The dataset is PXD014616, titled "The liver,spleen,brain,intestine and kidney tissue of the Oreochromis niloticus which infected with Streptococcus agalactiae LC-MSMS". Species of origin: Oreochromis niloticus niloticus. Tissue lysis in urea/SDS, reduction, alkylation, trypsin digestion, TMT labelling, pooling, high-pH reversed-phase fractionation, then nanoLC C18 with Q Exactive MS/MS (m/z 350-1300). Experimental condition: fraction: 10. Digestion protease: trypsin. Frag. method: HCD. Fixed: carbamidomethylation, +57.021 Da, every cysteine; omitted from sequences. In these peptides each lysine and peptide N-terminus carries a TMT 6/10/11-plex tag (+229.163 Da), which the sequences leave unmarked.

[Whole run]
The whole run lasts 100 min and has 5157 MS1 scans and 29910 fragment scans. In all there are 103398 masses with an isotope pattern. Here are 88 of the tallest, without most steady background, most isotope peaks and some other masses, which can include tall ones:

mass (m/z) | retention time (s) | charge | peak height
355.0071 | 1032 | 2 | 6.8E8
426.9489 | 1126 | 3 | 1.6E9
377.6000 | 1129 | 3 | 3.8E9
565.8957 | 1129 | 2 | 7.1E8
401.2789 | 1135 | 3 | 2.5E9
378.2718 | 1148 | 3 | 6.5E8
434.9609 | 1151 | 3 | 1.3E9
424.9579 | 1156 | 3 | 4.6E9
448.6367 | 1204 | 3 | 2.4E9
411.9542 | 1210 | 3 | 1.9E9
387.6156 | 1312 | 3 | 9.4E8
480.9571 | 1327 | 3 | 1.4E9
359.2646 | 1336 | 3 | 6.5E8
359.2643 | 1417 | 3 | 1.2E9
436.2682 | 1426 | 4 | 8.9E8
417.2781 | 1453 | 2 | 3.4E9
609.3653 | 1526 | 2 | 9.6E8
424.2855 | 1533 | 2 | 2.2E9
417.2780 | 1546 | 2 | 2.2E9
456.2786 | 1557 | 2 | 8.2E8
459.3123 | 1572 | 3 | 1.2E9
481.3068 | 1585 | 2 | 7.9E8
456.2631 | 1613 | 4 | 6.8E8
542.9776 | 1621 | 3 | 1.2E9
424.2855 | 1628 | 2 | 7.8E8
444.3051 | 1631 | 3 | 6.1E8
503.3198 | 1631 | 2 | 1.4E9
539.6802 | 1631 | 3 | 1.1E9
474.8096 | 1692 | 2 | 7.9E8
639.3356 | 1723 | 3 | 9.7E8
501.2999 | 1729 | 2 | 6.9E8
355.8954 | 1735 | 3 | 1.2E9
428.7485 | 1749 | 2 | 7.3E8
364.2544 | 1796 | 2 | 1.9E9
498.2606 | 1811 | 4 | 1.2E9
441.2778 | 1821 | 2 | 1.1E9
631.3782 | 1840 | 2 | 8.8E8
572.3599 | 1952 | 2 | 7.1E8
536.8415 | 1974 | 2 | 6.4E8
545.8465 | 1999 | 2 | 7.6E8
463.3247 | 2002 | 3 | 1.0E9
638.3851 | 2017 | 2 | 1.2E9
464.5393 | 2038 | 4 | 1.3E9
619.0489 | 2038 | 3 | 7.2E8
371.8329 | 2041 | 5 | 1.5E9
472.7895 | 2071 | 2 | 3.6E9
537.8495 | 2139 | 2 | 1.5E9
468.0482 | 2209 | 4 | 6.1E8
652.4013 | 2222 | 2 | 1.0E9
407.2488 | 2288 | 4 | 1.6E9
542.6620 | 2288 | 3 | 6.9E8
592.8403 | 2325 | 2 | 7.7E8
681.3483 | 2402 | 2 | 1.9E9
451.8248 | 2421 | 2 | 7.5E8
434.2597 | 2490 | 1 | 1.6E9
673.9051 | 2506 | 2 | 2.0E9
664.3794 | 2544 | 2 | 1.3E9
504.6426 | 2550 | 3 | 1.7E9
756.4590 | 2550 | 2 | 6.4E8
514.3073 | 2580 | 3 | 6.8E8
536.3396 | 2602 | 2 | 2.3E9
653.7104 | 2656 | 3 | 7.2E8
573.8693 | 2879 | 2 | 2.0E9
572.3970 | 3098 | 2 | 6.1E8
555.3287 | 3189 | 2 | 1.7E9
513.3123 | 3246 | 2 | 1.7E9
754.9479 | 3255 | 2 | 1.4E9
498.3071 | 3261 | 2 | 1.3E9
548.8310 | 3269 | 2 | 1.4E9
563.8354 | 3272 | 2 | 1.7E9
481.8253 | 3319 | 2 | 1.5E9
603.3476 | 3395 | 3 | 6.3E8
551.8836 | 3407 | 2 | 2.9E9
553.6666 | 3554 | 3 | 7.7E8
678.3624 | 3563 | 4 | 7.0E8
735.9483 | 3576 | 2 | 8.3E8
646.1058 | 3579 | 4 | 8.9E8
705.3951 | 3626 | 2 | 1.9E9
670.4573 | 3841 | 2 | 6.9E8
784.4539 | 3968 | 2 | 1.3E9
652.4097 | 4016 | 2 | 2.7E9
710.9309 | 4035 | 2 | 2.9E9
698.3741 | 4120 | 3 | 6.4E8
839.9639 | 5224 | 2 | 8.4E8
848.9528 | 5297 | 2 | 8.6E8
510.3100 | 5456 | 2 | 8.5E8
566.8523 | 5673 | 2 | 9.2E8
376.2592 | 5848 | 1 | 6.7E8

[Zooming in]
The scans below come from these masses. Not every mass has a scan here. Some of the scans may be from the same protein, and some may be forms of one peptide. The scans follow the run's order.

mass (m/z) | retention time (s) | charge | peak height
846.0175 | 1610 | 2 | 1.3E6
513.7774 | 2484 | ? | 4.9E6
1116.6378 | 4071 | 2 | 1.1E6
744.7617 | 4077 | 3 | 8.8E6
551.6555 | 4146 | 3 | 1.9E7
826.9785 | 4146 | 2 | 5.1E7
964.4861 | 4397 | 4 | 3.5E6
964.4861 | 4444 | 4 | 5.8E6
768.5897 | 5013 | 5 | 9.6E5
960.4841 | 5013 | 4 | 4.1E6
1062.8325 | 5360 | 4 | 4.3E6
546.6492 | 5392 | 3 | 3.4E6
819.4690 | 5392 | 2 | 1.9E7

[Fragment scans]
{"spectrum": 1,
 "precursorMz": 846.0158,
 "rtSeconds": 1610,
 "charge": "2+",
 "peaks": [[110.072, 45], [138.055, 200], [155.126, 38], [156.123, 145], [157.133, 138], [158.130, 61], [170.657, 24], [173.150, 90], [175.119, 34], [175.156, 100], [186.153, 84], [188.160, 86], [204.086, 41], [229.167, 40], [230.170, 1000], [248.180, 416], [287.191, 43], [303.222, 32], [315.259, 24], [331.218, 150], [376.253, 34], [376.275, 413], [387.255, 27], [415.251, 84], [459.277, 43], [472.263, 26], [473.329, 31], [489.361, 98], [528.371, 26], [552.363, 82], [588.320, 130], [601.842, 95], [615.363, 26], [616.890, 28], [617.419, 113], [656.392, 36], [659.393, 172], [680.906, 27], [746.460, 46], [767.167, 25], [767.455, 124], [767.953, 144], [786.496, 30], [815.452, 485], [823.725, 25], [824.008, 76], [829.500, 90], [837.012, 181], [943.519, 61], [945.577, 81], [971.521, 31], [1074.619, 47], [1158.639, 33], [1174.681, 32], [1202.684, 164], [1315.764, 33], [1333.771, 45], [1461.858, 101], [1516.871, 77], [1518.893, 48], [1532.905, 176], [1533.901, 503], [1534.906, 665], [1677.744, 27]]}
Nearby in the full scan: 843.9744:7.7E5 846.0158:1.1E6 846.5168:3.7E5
Putative peptide: TQEKEQIK (very strong, 99%)
Peak labels: 376.275 [y1], 489.361 [y2], 617.419 [y3], 746.460 [y4], 552.363 [y5(2+)], 616.890 [y6(2+)], 331.218 [b1], 459.277 [b2], 588.320 [b3], 945.577 [b4], 1074.619 [b5], 1202.684 [b6], 601.842 [b6(2+)], 1315.764 [b7], 303.222 [a1], 1174.681 [a6], 837.012 [precursor-18(2+)], 615.363 [int. QEK], 230.170 [cleaved tag]

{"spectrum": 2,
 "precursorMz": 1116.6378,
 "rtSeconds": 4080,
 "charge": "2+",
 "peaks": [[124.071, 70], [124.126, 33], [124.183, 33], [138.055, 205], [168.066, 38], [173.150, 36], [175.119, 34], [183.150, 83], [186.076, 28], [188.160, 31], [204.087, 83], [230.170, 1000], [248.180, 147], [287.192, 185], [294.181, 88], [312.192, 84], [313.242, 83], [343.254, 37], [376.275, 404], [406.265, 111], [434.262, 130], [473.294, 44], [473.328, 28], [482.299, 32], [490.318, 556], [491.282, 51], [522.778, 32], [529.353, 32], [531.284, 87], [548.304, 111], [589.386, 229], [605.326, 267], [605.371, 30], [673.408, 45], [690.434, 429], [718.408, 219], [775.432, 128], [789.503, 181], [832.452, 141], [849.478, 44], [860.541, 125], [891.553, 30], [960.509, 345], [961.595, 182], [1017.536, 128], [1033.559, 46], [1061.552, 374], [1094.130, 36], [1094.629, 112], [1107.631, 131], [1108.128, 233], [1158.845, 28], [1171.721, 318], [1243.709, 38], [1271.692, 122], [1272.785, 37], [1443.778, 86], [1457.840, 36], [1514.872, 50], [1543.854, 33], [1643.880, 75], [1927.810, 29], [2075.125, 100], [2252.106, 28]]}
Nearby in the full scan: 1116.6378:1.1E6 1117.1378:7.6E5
Putative peptide: GFGGGLGGQTPITAVTVNK (very strong, 99%)
Peak labels: 376.275 [y1], 490.318 [y2], 589.386 [y3], 690.434 [y4], 789.503 [y5], 860.541 [y6], 961.595 [y7], 1171.721 [y9], 1457.840 [y12], 1514.872 [y13], 287.192 [b1], 434.262 [b2], 491.282 [b3], 548.304 [b4], 605.326 [b5], 718.408 [b6], 775.432 [b7], 832.452 [b8], 960.509 [b9], 1061.552 [b10], 1271.692 [b12], 1443.778 [b14], 1643.880 [b16], 473.294 [y2-17], 673.408 [y4-17], 406.265 [a2], 1033.559 [a10], 1107.631 [precursor-18(2+)], 1108.128 [precursor-17(2+)], 294.181 [int. TPI-18], 312.192 [int. TPI], 482.299 [int. PITAV], 230.170 [cleaved tag]

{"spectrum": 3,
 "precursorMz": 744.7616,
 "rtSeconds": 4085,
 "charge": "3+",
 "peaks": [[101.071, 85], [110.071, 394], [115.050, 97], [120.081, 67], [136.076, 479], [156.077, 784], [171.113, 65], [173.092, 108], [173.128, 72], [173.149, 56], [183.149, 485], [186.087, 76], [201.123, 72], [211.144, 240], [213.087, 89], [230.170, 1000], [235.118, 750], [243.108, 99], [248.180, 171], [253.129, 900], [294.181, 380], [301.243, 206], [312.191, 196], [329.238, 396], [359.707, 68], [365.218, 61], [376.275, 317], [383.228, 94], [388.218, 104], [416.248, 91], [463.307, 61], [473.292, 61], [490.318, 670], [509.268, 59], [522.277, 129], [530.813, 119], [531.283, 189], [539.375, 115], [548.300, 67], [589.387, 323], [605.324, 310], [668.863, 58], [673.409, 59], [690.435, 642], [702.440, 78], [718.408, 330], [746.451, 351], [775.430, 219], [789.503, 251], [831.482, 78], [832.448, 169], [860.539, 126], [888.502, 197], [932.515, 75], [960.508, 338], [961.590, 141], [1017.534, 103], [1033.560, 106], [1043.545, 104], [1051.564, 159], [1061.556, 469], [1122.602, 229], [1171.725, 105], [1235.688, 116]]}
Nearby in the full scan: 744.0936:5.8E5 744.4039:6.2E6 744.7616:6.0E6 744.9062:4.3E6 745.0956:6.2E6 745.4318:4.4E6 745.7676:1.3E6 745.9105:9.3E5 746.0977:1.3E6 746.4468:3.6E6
The same neutral mass as scan 2, at another charge and at about the same time. The peaks in common include that scan's y1, y2, y3, y4, y5, y6, y7 and y9.
Putative peptide: GFGGGLGGQTPITAVTVNK (very strong, 99%)
Peak labels: 376.275 [y1], 490.318 [y2], 589.387 [y3], 690.435 [y4], 789.503 [y5], 860.539 [y6], 961.590 [y7], 1171.725 [y9], 548.300 [b4], 605.324 [b5], 718.408 [b6], 775.430 [b7], 832.448 [b8], 960.508 [b9], 1061.556 [b10], 473.292 [y2-17], 673.409 [y4-17], 416.248 [b2-18], 1043.545 [b10-18], 932.515 [a9], 1033.560 [a10], 243.108 [int. GGQ], 294.181 [int. TPI-18], 312.191 [int. TPI], 383.228 [int. PITA], 101.071 [imm(Q)], 120.081 [imm(F)], 230.170 [cleaved tag]

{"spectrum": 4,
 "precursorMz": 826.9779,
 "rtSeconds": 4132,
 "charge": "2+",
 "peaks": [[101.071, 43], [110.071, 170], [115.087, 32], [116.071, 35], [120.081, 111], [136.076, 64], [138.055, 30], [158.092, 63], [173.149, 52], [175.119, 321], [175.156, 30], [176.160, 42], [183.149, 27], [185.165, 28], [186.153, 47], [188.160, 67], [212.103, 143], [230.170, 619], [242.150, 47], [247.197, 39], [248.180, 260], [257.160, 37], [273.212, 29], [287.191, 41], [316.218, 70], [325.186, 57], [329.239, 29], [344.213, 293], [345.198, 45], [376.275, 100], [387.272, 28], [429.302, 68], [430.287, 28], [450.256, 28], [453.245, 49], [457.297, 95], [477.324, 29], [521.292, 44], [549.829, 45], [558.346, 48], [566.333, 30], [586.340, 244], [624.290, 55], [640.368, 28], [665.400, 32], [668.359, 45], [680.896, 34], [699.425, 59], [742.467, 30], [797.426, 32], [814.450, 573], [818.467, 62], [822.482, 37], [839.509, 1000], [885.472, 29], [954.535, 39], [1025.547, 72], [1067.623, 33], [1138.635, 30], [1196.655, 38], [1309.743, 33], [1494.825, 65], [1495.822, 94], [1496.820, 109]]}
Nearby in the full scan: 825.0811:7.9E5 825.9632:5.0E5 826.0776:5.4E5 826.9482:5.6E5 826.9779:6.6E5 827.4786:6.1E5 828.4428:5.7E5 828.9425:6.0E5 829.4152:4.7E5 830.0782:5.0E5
Putative peptide: NLEIDPNIQLVR (very strong, 99%)
Peak labels: 175.119 [y1], 387.272 [y3], 839.509 [y7], 954.535 [y8], 1067.623 [y9], 1196.655 [y10], 1309.743 [y11], 344.213 [b1], 457.297 [b2], 586.340 [b3], 699.425 [b4], 814.450 [b5], 1025.547 [b7], 1138.635 [b8], 158.092 [y1-17], 257.160 [y2-17], 822.482 [y7-17], 797.426 [b5-17], 316.218 [a1], 429.302 [a2], 558.346 [a3], 818.467 [precursor-17(2+)], 212.103 [int. PN], 242.150 [int. IQ], 325.186 [int. PNI], 453.245 [int. PNIQ], 566.333 [int. PNIQL], 665.400 [int. PNIQLV], 101.071 [imm(Q)], 230.170 [cleaved tag]

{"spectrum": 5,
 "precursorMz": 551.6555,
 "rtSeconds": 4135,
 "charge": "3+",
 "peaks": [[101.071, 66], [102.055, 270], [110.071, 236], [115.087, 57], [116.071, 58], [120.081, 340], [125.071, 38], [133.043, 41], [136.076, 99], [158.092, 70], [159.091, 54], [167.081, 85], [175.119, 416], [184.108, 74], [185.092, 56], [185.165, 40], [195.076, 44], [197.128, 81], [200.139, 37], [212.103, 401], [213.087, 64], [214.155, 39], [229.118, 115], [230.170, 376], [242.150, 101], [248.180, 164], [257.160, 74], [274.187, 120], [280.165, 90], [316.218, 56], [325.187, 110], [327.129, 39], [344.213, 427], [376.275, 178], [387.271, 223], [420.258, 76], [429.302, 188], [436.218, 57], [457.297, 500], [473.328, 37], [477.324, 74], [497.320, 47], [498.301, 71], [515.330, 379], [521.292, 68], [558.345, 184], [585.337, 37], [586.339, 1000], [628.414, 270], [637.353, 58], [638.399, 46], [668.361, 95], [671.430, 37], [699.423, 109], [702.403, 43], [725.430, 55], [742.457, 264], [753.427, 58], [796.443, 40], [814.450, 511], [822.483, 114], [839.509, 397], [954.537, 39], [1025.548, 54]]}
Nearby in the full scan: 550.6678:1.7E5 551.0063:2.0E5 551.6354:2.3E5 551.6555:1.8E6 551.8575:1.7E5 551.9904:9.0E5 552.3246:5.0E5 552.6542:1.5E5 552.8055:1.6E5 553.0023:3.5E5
The same neutral mass as scan 4, at another charge and at about the same time. Recurring here: scan 4's b3, b4, b5, b7, y1, y3, y7 and y8.
Putative peptide: NLEIDPNIQLVR (very strong, 99%)
Peak labels: 175.119 [y1], 274.187 [y2], 387.271 [y3], 515.330 [y4], 628.414 [y5], 742.457 [y6], 839.509 [y7], 420.258 [y7(2+)], 954.537 [y8], 344.213 [b1], 457.297 [b2], 586.339 [b3], 699.423 [b4], 814.450 [b5], 1025.548 [b7], 158.092 [y1-17], 257.160 [y2-17], 497.320 [y4-18], 498.301 [y4-17], 725.430 [y6-17], 822.483 [y7-17], 796.443 [b5-18], 316.218 [a1], 429.302 [a2], 558.345 [a3], 671.430 [a4], 184.108 [int. PN-28], 185.092 [int. DP-28], 212.103 [int. PN], 213.087 [int. DP], 214.155 [int. IQ-28], 229.118 [int. ID], 242.150 [int. IQ], 325.187 [int. PNI], 327.129 [int. DPN], 101.071 [imm(Q)], 102.055 [imm(E)], 230.170 [cleaved tag]

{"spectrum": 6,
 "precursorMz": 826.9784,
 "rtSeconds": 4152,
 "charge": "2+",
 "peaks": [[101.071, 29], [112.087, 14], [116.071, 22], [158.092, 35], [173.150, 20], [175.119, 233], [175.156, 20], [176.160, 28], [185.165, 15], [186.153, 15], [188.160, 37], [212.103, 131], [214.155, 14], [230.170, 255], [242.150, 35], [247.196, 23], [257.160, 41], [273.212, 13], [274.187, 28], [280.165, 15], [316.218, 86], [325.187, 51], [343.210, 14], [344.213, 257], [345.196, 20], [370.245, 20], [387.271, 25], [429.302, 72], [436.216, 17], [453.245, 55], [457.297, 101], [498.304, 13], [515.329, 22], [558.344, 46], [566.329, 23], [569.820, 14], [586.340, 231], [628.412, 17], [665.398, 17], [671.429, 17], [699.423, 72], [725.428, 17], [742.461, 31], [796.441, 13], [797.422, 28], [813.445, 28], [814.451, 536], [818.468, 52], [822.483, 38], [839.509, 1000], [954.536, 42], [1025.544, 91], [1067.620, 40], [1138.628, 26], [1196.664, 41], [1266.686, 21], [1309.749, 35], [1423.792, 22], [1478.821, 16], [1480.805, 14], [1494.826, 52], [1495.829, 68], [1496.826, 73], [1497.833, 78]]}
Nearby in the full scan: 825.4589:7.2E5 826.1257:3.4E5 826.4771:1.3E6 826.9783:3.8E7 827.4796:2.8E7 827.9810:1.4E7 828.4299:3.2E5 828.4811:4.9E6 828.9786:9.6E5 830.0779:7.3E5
Same precursor as scan 4 and at about the same time. Recurring here: scan 4's b8, y1, y3, y7, y8, y9, y10 and y11.
Putative peptide: NLEIDPNIQLVR (very strong, 99%)
Peak labels: 175.119 [y1], 274.187 [y2], 387.271 [y3], 515.329 [y4], 628.412 [y5], 742.461 [y6], 839.509 [y7], 954.536 [y8], 1067.620 [y9], 1196.664 [y10], 1309.749 [y11], 344.213 [b1], 457.297 [b2], 586.340 [b3], 699.423 [b4], 814.451 [b5], 1025.544 [b7], 1138.628 [b8], 1266.686 [b9], 158.092 [y1-17], 257.160 [y2-17], 370.245 [y3-17], 498.304 [y4-17], 725.428 [y6-17], 822.483 [y7-17], 796.441 [b5-18], 797.422 [b5-17], 316.218 [a1], 429.302 [a2], 558.344 [a3], 671.429 [a4], 818.468 [precursor-17(2+)], 212.103 [int. PN], 214.155 [int. IQ-28], 242.150 [int. IQ], 325.187 [int. PNI], 453.245 [int. PNIQ], 566.329 [int. PNIQL], 665.398 [int. PNIQLV], 101.071 [imm(Q)], 112.087 [imm(R-17)], 230.170 [cleaved tag]

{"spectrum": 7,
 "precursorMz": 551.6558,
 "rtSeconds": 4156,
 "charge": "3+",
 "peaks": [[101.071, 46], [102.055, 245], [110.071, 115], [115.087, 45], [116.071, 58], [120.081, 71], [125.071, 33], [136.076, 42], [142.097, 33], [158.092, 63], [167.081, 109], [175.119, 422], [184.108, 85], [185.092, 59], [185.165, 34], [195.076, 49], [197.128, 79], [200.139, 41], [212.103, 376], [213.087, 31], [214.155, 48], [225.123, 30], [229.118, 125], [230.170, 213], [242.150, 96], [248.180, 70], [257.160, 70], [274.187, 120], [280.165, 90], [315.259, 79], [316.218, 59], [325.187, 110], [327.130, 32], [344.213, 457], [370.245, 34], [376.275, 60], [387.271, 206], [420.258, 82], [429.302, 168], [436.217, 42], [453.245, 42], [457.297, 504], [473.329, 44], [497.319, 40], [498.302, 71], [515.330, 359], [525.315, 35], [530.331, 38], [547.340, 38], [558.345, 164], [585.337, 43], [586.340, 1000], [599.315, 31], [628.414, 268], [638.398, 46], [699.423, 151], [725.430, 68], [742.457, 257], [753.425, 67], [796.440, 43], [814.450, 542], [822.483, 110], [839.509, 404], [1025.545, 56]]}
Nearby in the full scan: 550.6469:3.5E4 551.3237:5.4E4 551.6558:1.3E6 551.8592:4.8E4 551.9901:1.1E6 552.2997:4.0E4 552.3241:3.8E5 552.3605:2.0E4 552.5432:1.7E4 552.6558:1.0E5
Same precursor as scan 5 and at about the same time. Shared peaks include scan 5's y1, y2, y3, y4, y5, y6, y7 and y7(2+).
Putative peptide: NLEIDPNIQLVR (very strong, 99%)
Peak labels: 175.119 [y1], 274.187 [y2], 387.271 [y3], 515.330 [y4], 628.414 [y5], 742.457 [y6], 839.509 [y7], 420.258 [y7(2+)], 344.213 [b1], 457.297 [b2], 586.340 [b3], 699.423 [b4], 814.450 [b5], 1025.545 [b7], 158.092 [y1-17], 257.160 [y2-17], 370.245 [y3-17], 497.319 [y4-18], 498.302 [y4-17], 725.430 [y6-17], 822.483 [y7-17], 796.440 [b5-18], 316.218 [a1], 429.302 [a2], 558.345 [a3], 184.108 [int. PN-28], 185.092 [int. DP-28], 212.103 [int. PN], 213.087 [int. DP], 214.155 [int. IQ-28], 229.118 [int. ID], 242.150 [int. IQ], 325.187 [int. PNI], 327.130 [int. DPN], 453.245 [int. PNIQ], 101.071 [imm(Q)], 102.055 [imm(E)], 230.170 [cleaved tag]

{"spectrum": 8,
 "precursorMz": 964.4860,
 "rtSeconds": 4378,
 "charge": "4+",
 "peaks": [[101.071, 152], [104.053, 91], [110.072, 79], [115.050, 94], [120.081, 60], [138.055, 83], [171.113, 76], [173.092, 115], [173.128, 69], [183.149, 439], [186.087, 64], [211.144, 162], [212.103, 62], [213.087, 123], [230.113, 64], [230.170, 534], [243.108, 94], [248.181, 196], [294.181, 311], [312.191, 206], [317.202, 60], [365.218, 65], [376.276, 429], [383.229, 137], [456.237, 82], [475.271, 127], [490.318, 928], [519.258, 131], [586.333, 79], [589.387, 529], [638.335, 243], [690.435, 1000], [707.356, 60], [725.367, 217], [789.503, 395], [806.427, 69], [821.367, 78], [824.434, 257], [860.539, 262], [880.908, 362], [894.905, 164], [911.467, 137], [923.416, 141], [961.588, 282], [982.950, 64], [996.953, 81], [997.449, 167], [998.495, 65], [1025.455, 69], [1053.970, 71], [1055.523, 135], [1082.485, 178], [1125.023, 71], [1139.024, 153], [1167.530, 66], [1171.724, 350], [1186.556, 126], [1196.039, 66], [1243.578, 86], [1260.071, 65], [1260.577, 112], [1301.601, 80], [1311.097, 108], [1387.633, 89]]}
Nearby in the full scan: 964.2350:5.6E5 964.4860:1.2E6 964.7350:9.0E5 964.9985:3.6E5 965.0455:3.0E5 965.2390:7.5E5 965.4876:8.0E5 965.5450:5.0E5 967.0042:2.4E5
Relative to scan 3, this peptide measures about 1622.65 Da heavier. The peaks in common include that scan's y1, y2, y3, y4, y5, y6, y7 and y9.
Putative peptide: SSAYSVSSGMGGSGGM[Oxidation]GFGFGGGLGGQTPITAVTVNK (very strong, 99%)
Peak labels: 376.276 [y1], 490.318 [y2], 589.387 [y3], 690.435 [y4], 789.503 [y5], 860.539 [y6], 961.588 [y7], 1171.724 [y9], 317.202 [b1], 475.271 [b3], 638.335 [b4], 725.367 [b5], 824.434 [b6], 911.467 [b7], 998.495 [b8], 1055.523 [b9], 1186.556 [b10], 1243.578 [b11], 1387.633 [b13], 707.356 [b5-18], 806.427 [b6-18], 115.050 [int. GG], 171.113 [int. GL], 173.092 [int. TA], 183.149 [int. PI-28], 186.087 [int. GQ], 211.144 [int. PI], 212.103 [int. QT-18], 230.113 [int. QT], 243.108 [int. GGQ], 294.181 [int. TPI-18], 312.191 [int. TPI], 383.229 [int. PITA], 101.071 [imm(Q)], 104.053 [imm(M)], 120.081 [imm(F)], 230.170 [cleaved tag]

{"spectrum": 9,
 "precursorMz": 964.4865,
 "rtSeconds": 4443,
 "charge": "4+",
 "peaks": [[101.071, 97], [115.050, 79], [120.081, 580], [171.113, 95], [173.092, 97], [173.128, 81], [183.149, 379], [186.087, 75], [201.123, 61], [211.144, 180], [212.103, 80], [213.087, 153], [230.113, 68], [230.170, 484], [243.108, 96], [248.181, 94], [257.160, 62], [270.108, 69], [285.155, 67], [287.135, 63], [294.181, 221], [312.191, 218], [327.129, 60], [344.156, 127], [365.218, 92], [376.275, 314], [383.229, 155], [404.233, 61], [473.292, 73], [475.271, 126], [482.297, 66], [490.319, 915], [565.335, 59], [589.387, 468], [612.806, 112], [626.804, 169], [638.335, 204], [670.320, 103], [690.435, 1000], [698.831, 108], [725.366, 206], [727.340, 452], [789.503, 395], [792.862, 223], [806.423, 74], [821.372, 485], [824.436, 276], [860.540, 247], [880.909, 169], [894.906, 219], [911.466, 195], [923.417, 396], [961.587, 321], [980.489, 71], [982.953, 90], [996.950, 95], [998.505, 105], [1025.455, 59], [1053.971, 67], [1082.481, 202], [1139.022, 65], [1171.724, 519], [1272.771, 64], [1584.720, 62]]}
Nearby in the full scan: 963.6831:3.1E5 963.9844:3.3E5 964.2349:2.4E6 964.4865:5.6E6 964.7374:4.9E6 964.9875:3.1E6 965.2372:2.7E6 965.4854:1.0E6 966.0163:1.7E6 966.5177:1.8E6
The same precursor as scan 8. A modification may sit on another residue here, which would move the fragments between the two sites. Shared peaks include scan 8's y1, y2, y3, y4, y5, y6, y7 and y9.
Putative peptide: SSAYSVSSGM[Oxidation]GGSGGMGFGFGGGLGGQTPITAVTVNK (weak, 55%); or SSAYSVSSGMGGSGGM[Oxidation]GFGFGGGLGGQTPITAVTVNK (very weak, 35%)
Positional isomers that this scan does not fully resolve.
Peak labels, assuming the first: 376.275 [y1], 490.319 [y2], 589.387 [y3], 690.435 [y4], 789.503 [y5], 860.540 [y6], 961.587 [y7], 1171.724 [y9], 1272.771 [y10], 404.233 [b2], 475.271 [b3], 638.335 [b4], 725.366 [b5], 824.436 [b6], 911.466 [b7], 998.505 [b8], 473.292 [y2-17], 806.423 [b6-18], 980.489 [b8-18], 1584.720 [b16-64], 115.050 [int. GG], 171.113 [int. GL], 173.092 [int. TA], 173.128 [int. VT-28], 183.149 [int. PI-28], 186.087 [int. GQ], 201.123 [int. VT], 211.144 [int. PI], 212.103 [int. QT-18], 230.113 [int. QT], 243.108 [int. GGQ], 285.155 [int. GGGL], 287.135 [int. GQT], 294.181 [int. TPI-18], 312.191 [int. TPI], 344.156 [int. GGQT], 383.229 [int. PITA], 482.297 [int. PITAV], 101.071 [imm(Q)], 120.081 [imm(F)], 230.170 [cleaved tag]

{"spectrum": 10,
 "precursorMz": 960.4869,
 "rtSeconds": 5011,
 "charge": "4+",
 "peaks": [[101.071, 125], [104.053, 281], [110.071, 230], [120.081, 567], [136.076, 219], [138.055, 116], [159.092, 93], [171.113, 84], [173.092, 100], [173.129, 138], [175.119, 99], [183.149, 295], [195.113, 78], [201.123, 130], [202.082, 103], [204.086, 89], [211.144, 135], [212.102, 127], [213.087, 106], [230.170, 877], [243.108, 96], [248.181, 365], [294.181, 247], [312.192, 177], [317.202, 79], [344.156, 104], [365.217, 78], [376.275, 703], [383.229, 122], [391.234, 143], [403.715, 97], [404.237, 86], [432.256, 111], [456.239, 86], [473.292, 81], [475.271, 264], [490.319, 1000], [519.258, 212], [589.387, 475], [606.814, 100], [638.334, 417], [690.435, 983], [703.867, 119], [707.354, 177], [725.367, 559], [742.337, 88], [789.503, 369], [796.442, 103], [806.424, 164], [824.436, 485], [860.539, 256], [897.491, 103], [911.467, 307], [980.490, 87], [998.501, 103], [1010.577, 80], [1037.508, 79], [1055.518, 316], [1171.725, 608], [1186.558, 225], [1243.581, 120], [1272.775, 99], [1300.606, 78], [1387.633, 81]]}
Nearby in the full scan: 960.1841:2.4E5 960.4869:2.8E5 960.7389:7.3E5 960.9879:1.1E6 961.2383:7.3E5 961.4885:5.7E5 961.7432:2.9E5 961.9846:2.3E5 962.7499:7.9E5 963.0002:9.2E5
Relative to scan 8, this peptide measures about 16.00 Da lighter. Recurring here: that scan's b13, y1, y2, y3, y4, y5, y6 and y9.
Putative peptide: SSAYSVSSGMGGSGGMGFGFGGGLGGQTPITAVTVNK (very strong, 99%)
Peak labels: 376.275 [y1], 490.319 [y2], 589.387 [y3], 690.435 [y4], 789.503 [y5], 860.539 [y6], 1171.725 [y9], 1272.775 [y10], 317.202 [b1], 404.237 [b2], 475.271 [b3], 638.334 [b4], 725.367 [b5], 824.436 [b6], 911.467 [b7], 998.501 [b8], 1055.518 [b9], 1186.558 [b10], 1243.581 [b11], 1300.606 [b12], 1387.633 [b13], 473.292 [y2-17], 707.354 [b5-18], 806.424 [b6-18], 980.490 [b8-18], 1037.508 [b9-18], 796.442 [a6], 171.113 [int. GL], 173.092 [int. TA], 173.129 [int. VT-28], 183.149 [int. PI-28], 201.123 [int. VT], 202.082 [int. GGS], 211.144 [int. PI], 243.108 [int. GGQ], 294.181 [int. TPI-18], 312.192 [int. TPI], 344.156 [int. GGQT], 383.229 [int. PITA], 101.071 [imm(Q)], 104.053 [imm(M)], 120.081 [imm(F)], 136.076 [imm(Y)], 230.170 [cleaved tag]

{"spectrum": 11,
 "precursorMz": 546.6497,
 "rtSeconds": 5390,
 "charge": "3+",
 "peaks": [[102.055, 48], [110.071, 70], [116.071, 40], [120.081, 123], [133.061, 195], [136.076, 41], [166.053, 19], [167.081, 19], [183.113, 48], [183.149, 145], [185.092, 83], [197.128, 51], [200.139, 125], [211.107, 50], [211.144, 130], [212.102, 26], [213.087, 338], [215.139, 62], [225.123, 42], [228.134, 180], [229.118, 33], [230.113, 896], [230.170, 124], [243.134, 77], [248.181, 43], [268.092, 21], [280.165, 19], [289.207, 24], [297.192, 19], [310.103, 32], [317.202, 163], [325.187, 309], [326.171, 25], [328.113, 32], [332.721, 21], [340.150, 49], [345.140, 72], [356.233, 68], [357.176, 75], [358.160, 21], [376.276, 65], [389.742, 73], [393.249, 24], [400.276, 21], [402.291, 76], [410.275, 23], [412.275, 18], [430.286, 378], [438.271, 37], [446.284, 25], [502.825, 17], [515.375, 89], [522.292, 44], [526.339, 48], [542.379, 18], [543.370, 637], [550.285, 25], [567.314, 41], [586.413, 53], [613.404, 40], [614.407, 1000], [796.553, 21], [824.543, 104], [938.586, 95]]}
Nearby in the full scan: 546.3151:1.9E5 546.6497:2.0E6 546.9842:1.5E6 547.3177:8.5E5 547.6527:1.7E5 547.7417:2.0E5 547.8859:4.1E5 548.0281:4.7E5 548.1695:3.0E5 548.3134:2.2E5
Putative peptide: SLLAPLNLEIDPN (very strong, 99%)
Peak labels: 133.061 [y1], 230.113 [y2], 345.140 [y3], 317.202 [b1], 430.286 [b2], 543.370 [b3], 614.407 [b4], 824.543 [b6], 938.586 [b7], 212.102 [y2-18], 213.087 [y2-17], 328.113 [y3-17], 412.275 [b2-18], 289.207 [a1], 402.291 [a2], 515.375 [a3], 586.413 [a4], 796.553 [a6], 183.149 [int. PL-28], 200.139 [int. LN-28], 211.144 [int. PL], 215.139 [int. LE-28], 225.123 [int. LE-18], 228.134 [int. LN], 229.118 [int. ID], 243.134 [int. LE], 325.187 [int. PLN], 326.171 [int. IDP], 340.150 [int. EID-18], 357.176 [int. NLE], 358.160 [int. EID], 438.271 [int. PLNL], 567.314 [int. PLNLE], 102.055 [imm(E)], 230.170 [cleaved tag]

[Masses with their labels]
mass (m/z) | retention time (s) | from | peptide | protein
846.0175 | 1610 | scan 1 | TQEKEQIK | krt8 (or a close relative)
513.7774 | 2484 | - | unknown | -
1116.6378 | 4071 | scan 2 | GFGGGLGGQTPITAVTVNK | krt8 (or a close relative)
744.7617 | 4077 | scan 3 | GFGGGLGGQTPITAVTVNK | krt8 (or a close relative)
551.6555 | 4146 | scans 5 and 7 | NLEIDPNIQLVR | krt8 (or a close relative)
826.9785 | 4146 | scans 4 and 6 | NLEIDPNIQLVR | krt8 (or a close relative)
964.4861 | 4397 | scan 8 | SSAYSVSSGMGGSGGM[Oxidation]GFGFGGGLGGQTPITAVTVNK | krt8 (or a close relative)
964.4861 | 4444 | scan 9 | SSAYSVSSGM[Oxidation]GGSGGMGFGFGGGLGGQTPITAVTVNK (site uncertain) | krt8 (or a close relative)
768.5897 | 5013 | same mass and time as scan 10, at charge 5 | SSAYSVSSGMGGSGGMGFGFGGGLGGQTPITAVTVNK | krt8 (or a close relative)
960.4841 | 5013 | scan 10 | SSAYSVSSGMGGSGGMGFGFGGGLGGQTPITAVTVNK | krt8 (or a close relative)
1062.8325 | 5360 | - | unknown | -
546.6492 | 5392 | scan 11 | SLLAPLNLEIDPN | krt8 (or a close relative)
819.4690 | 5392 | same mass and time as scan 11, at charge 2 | SLLAPLNLEIDPN | krt8 (or a close relative)

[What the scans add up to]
- Scans 1, 2, 3, 4, 5, 6, 7, 8, 9, 10 and 11: 5 peptides of Keratin 8 (krt8, I3JRI8). These scans cover residues 55-117 of its 520 residues.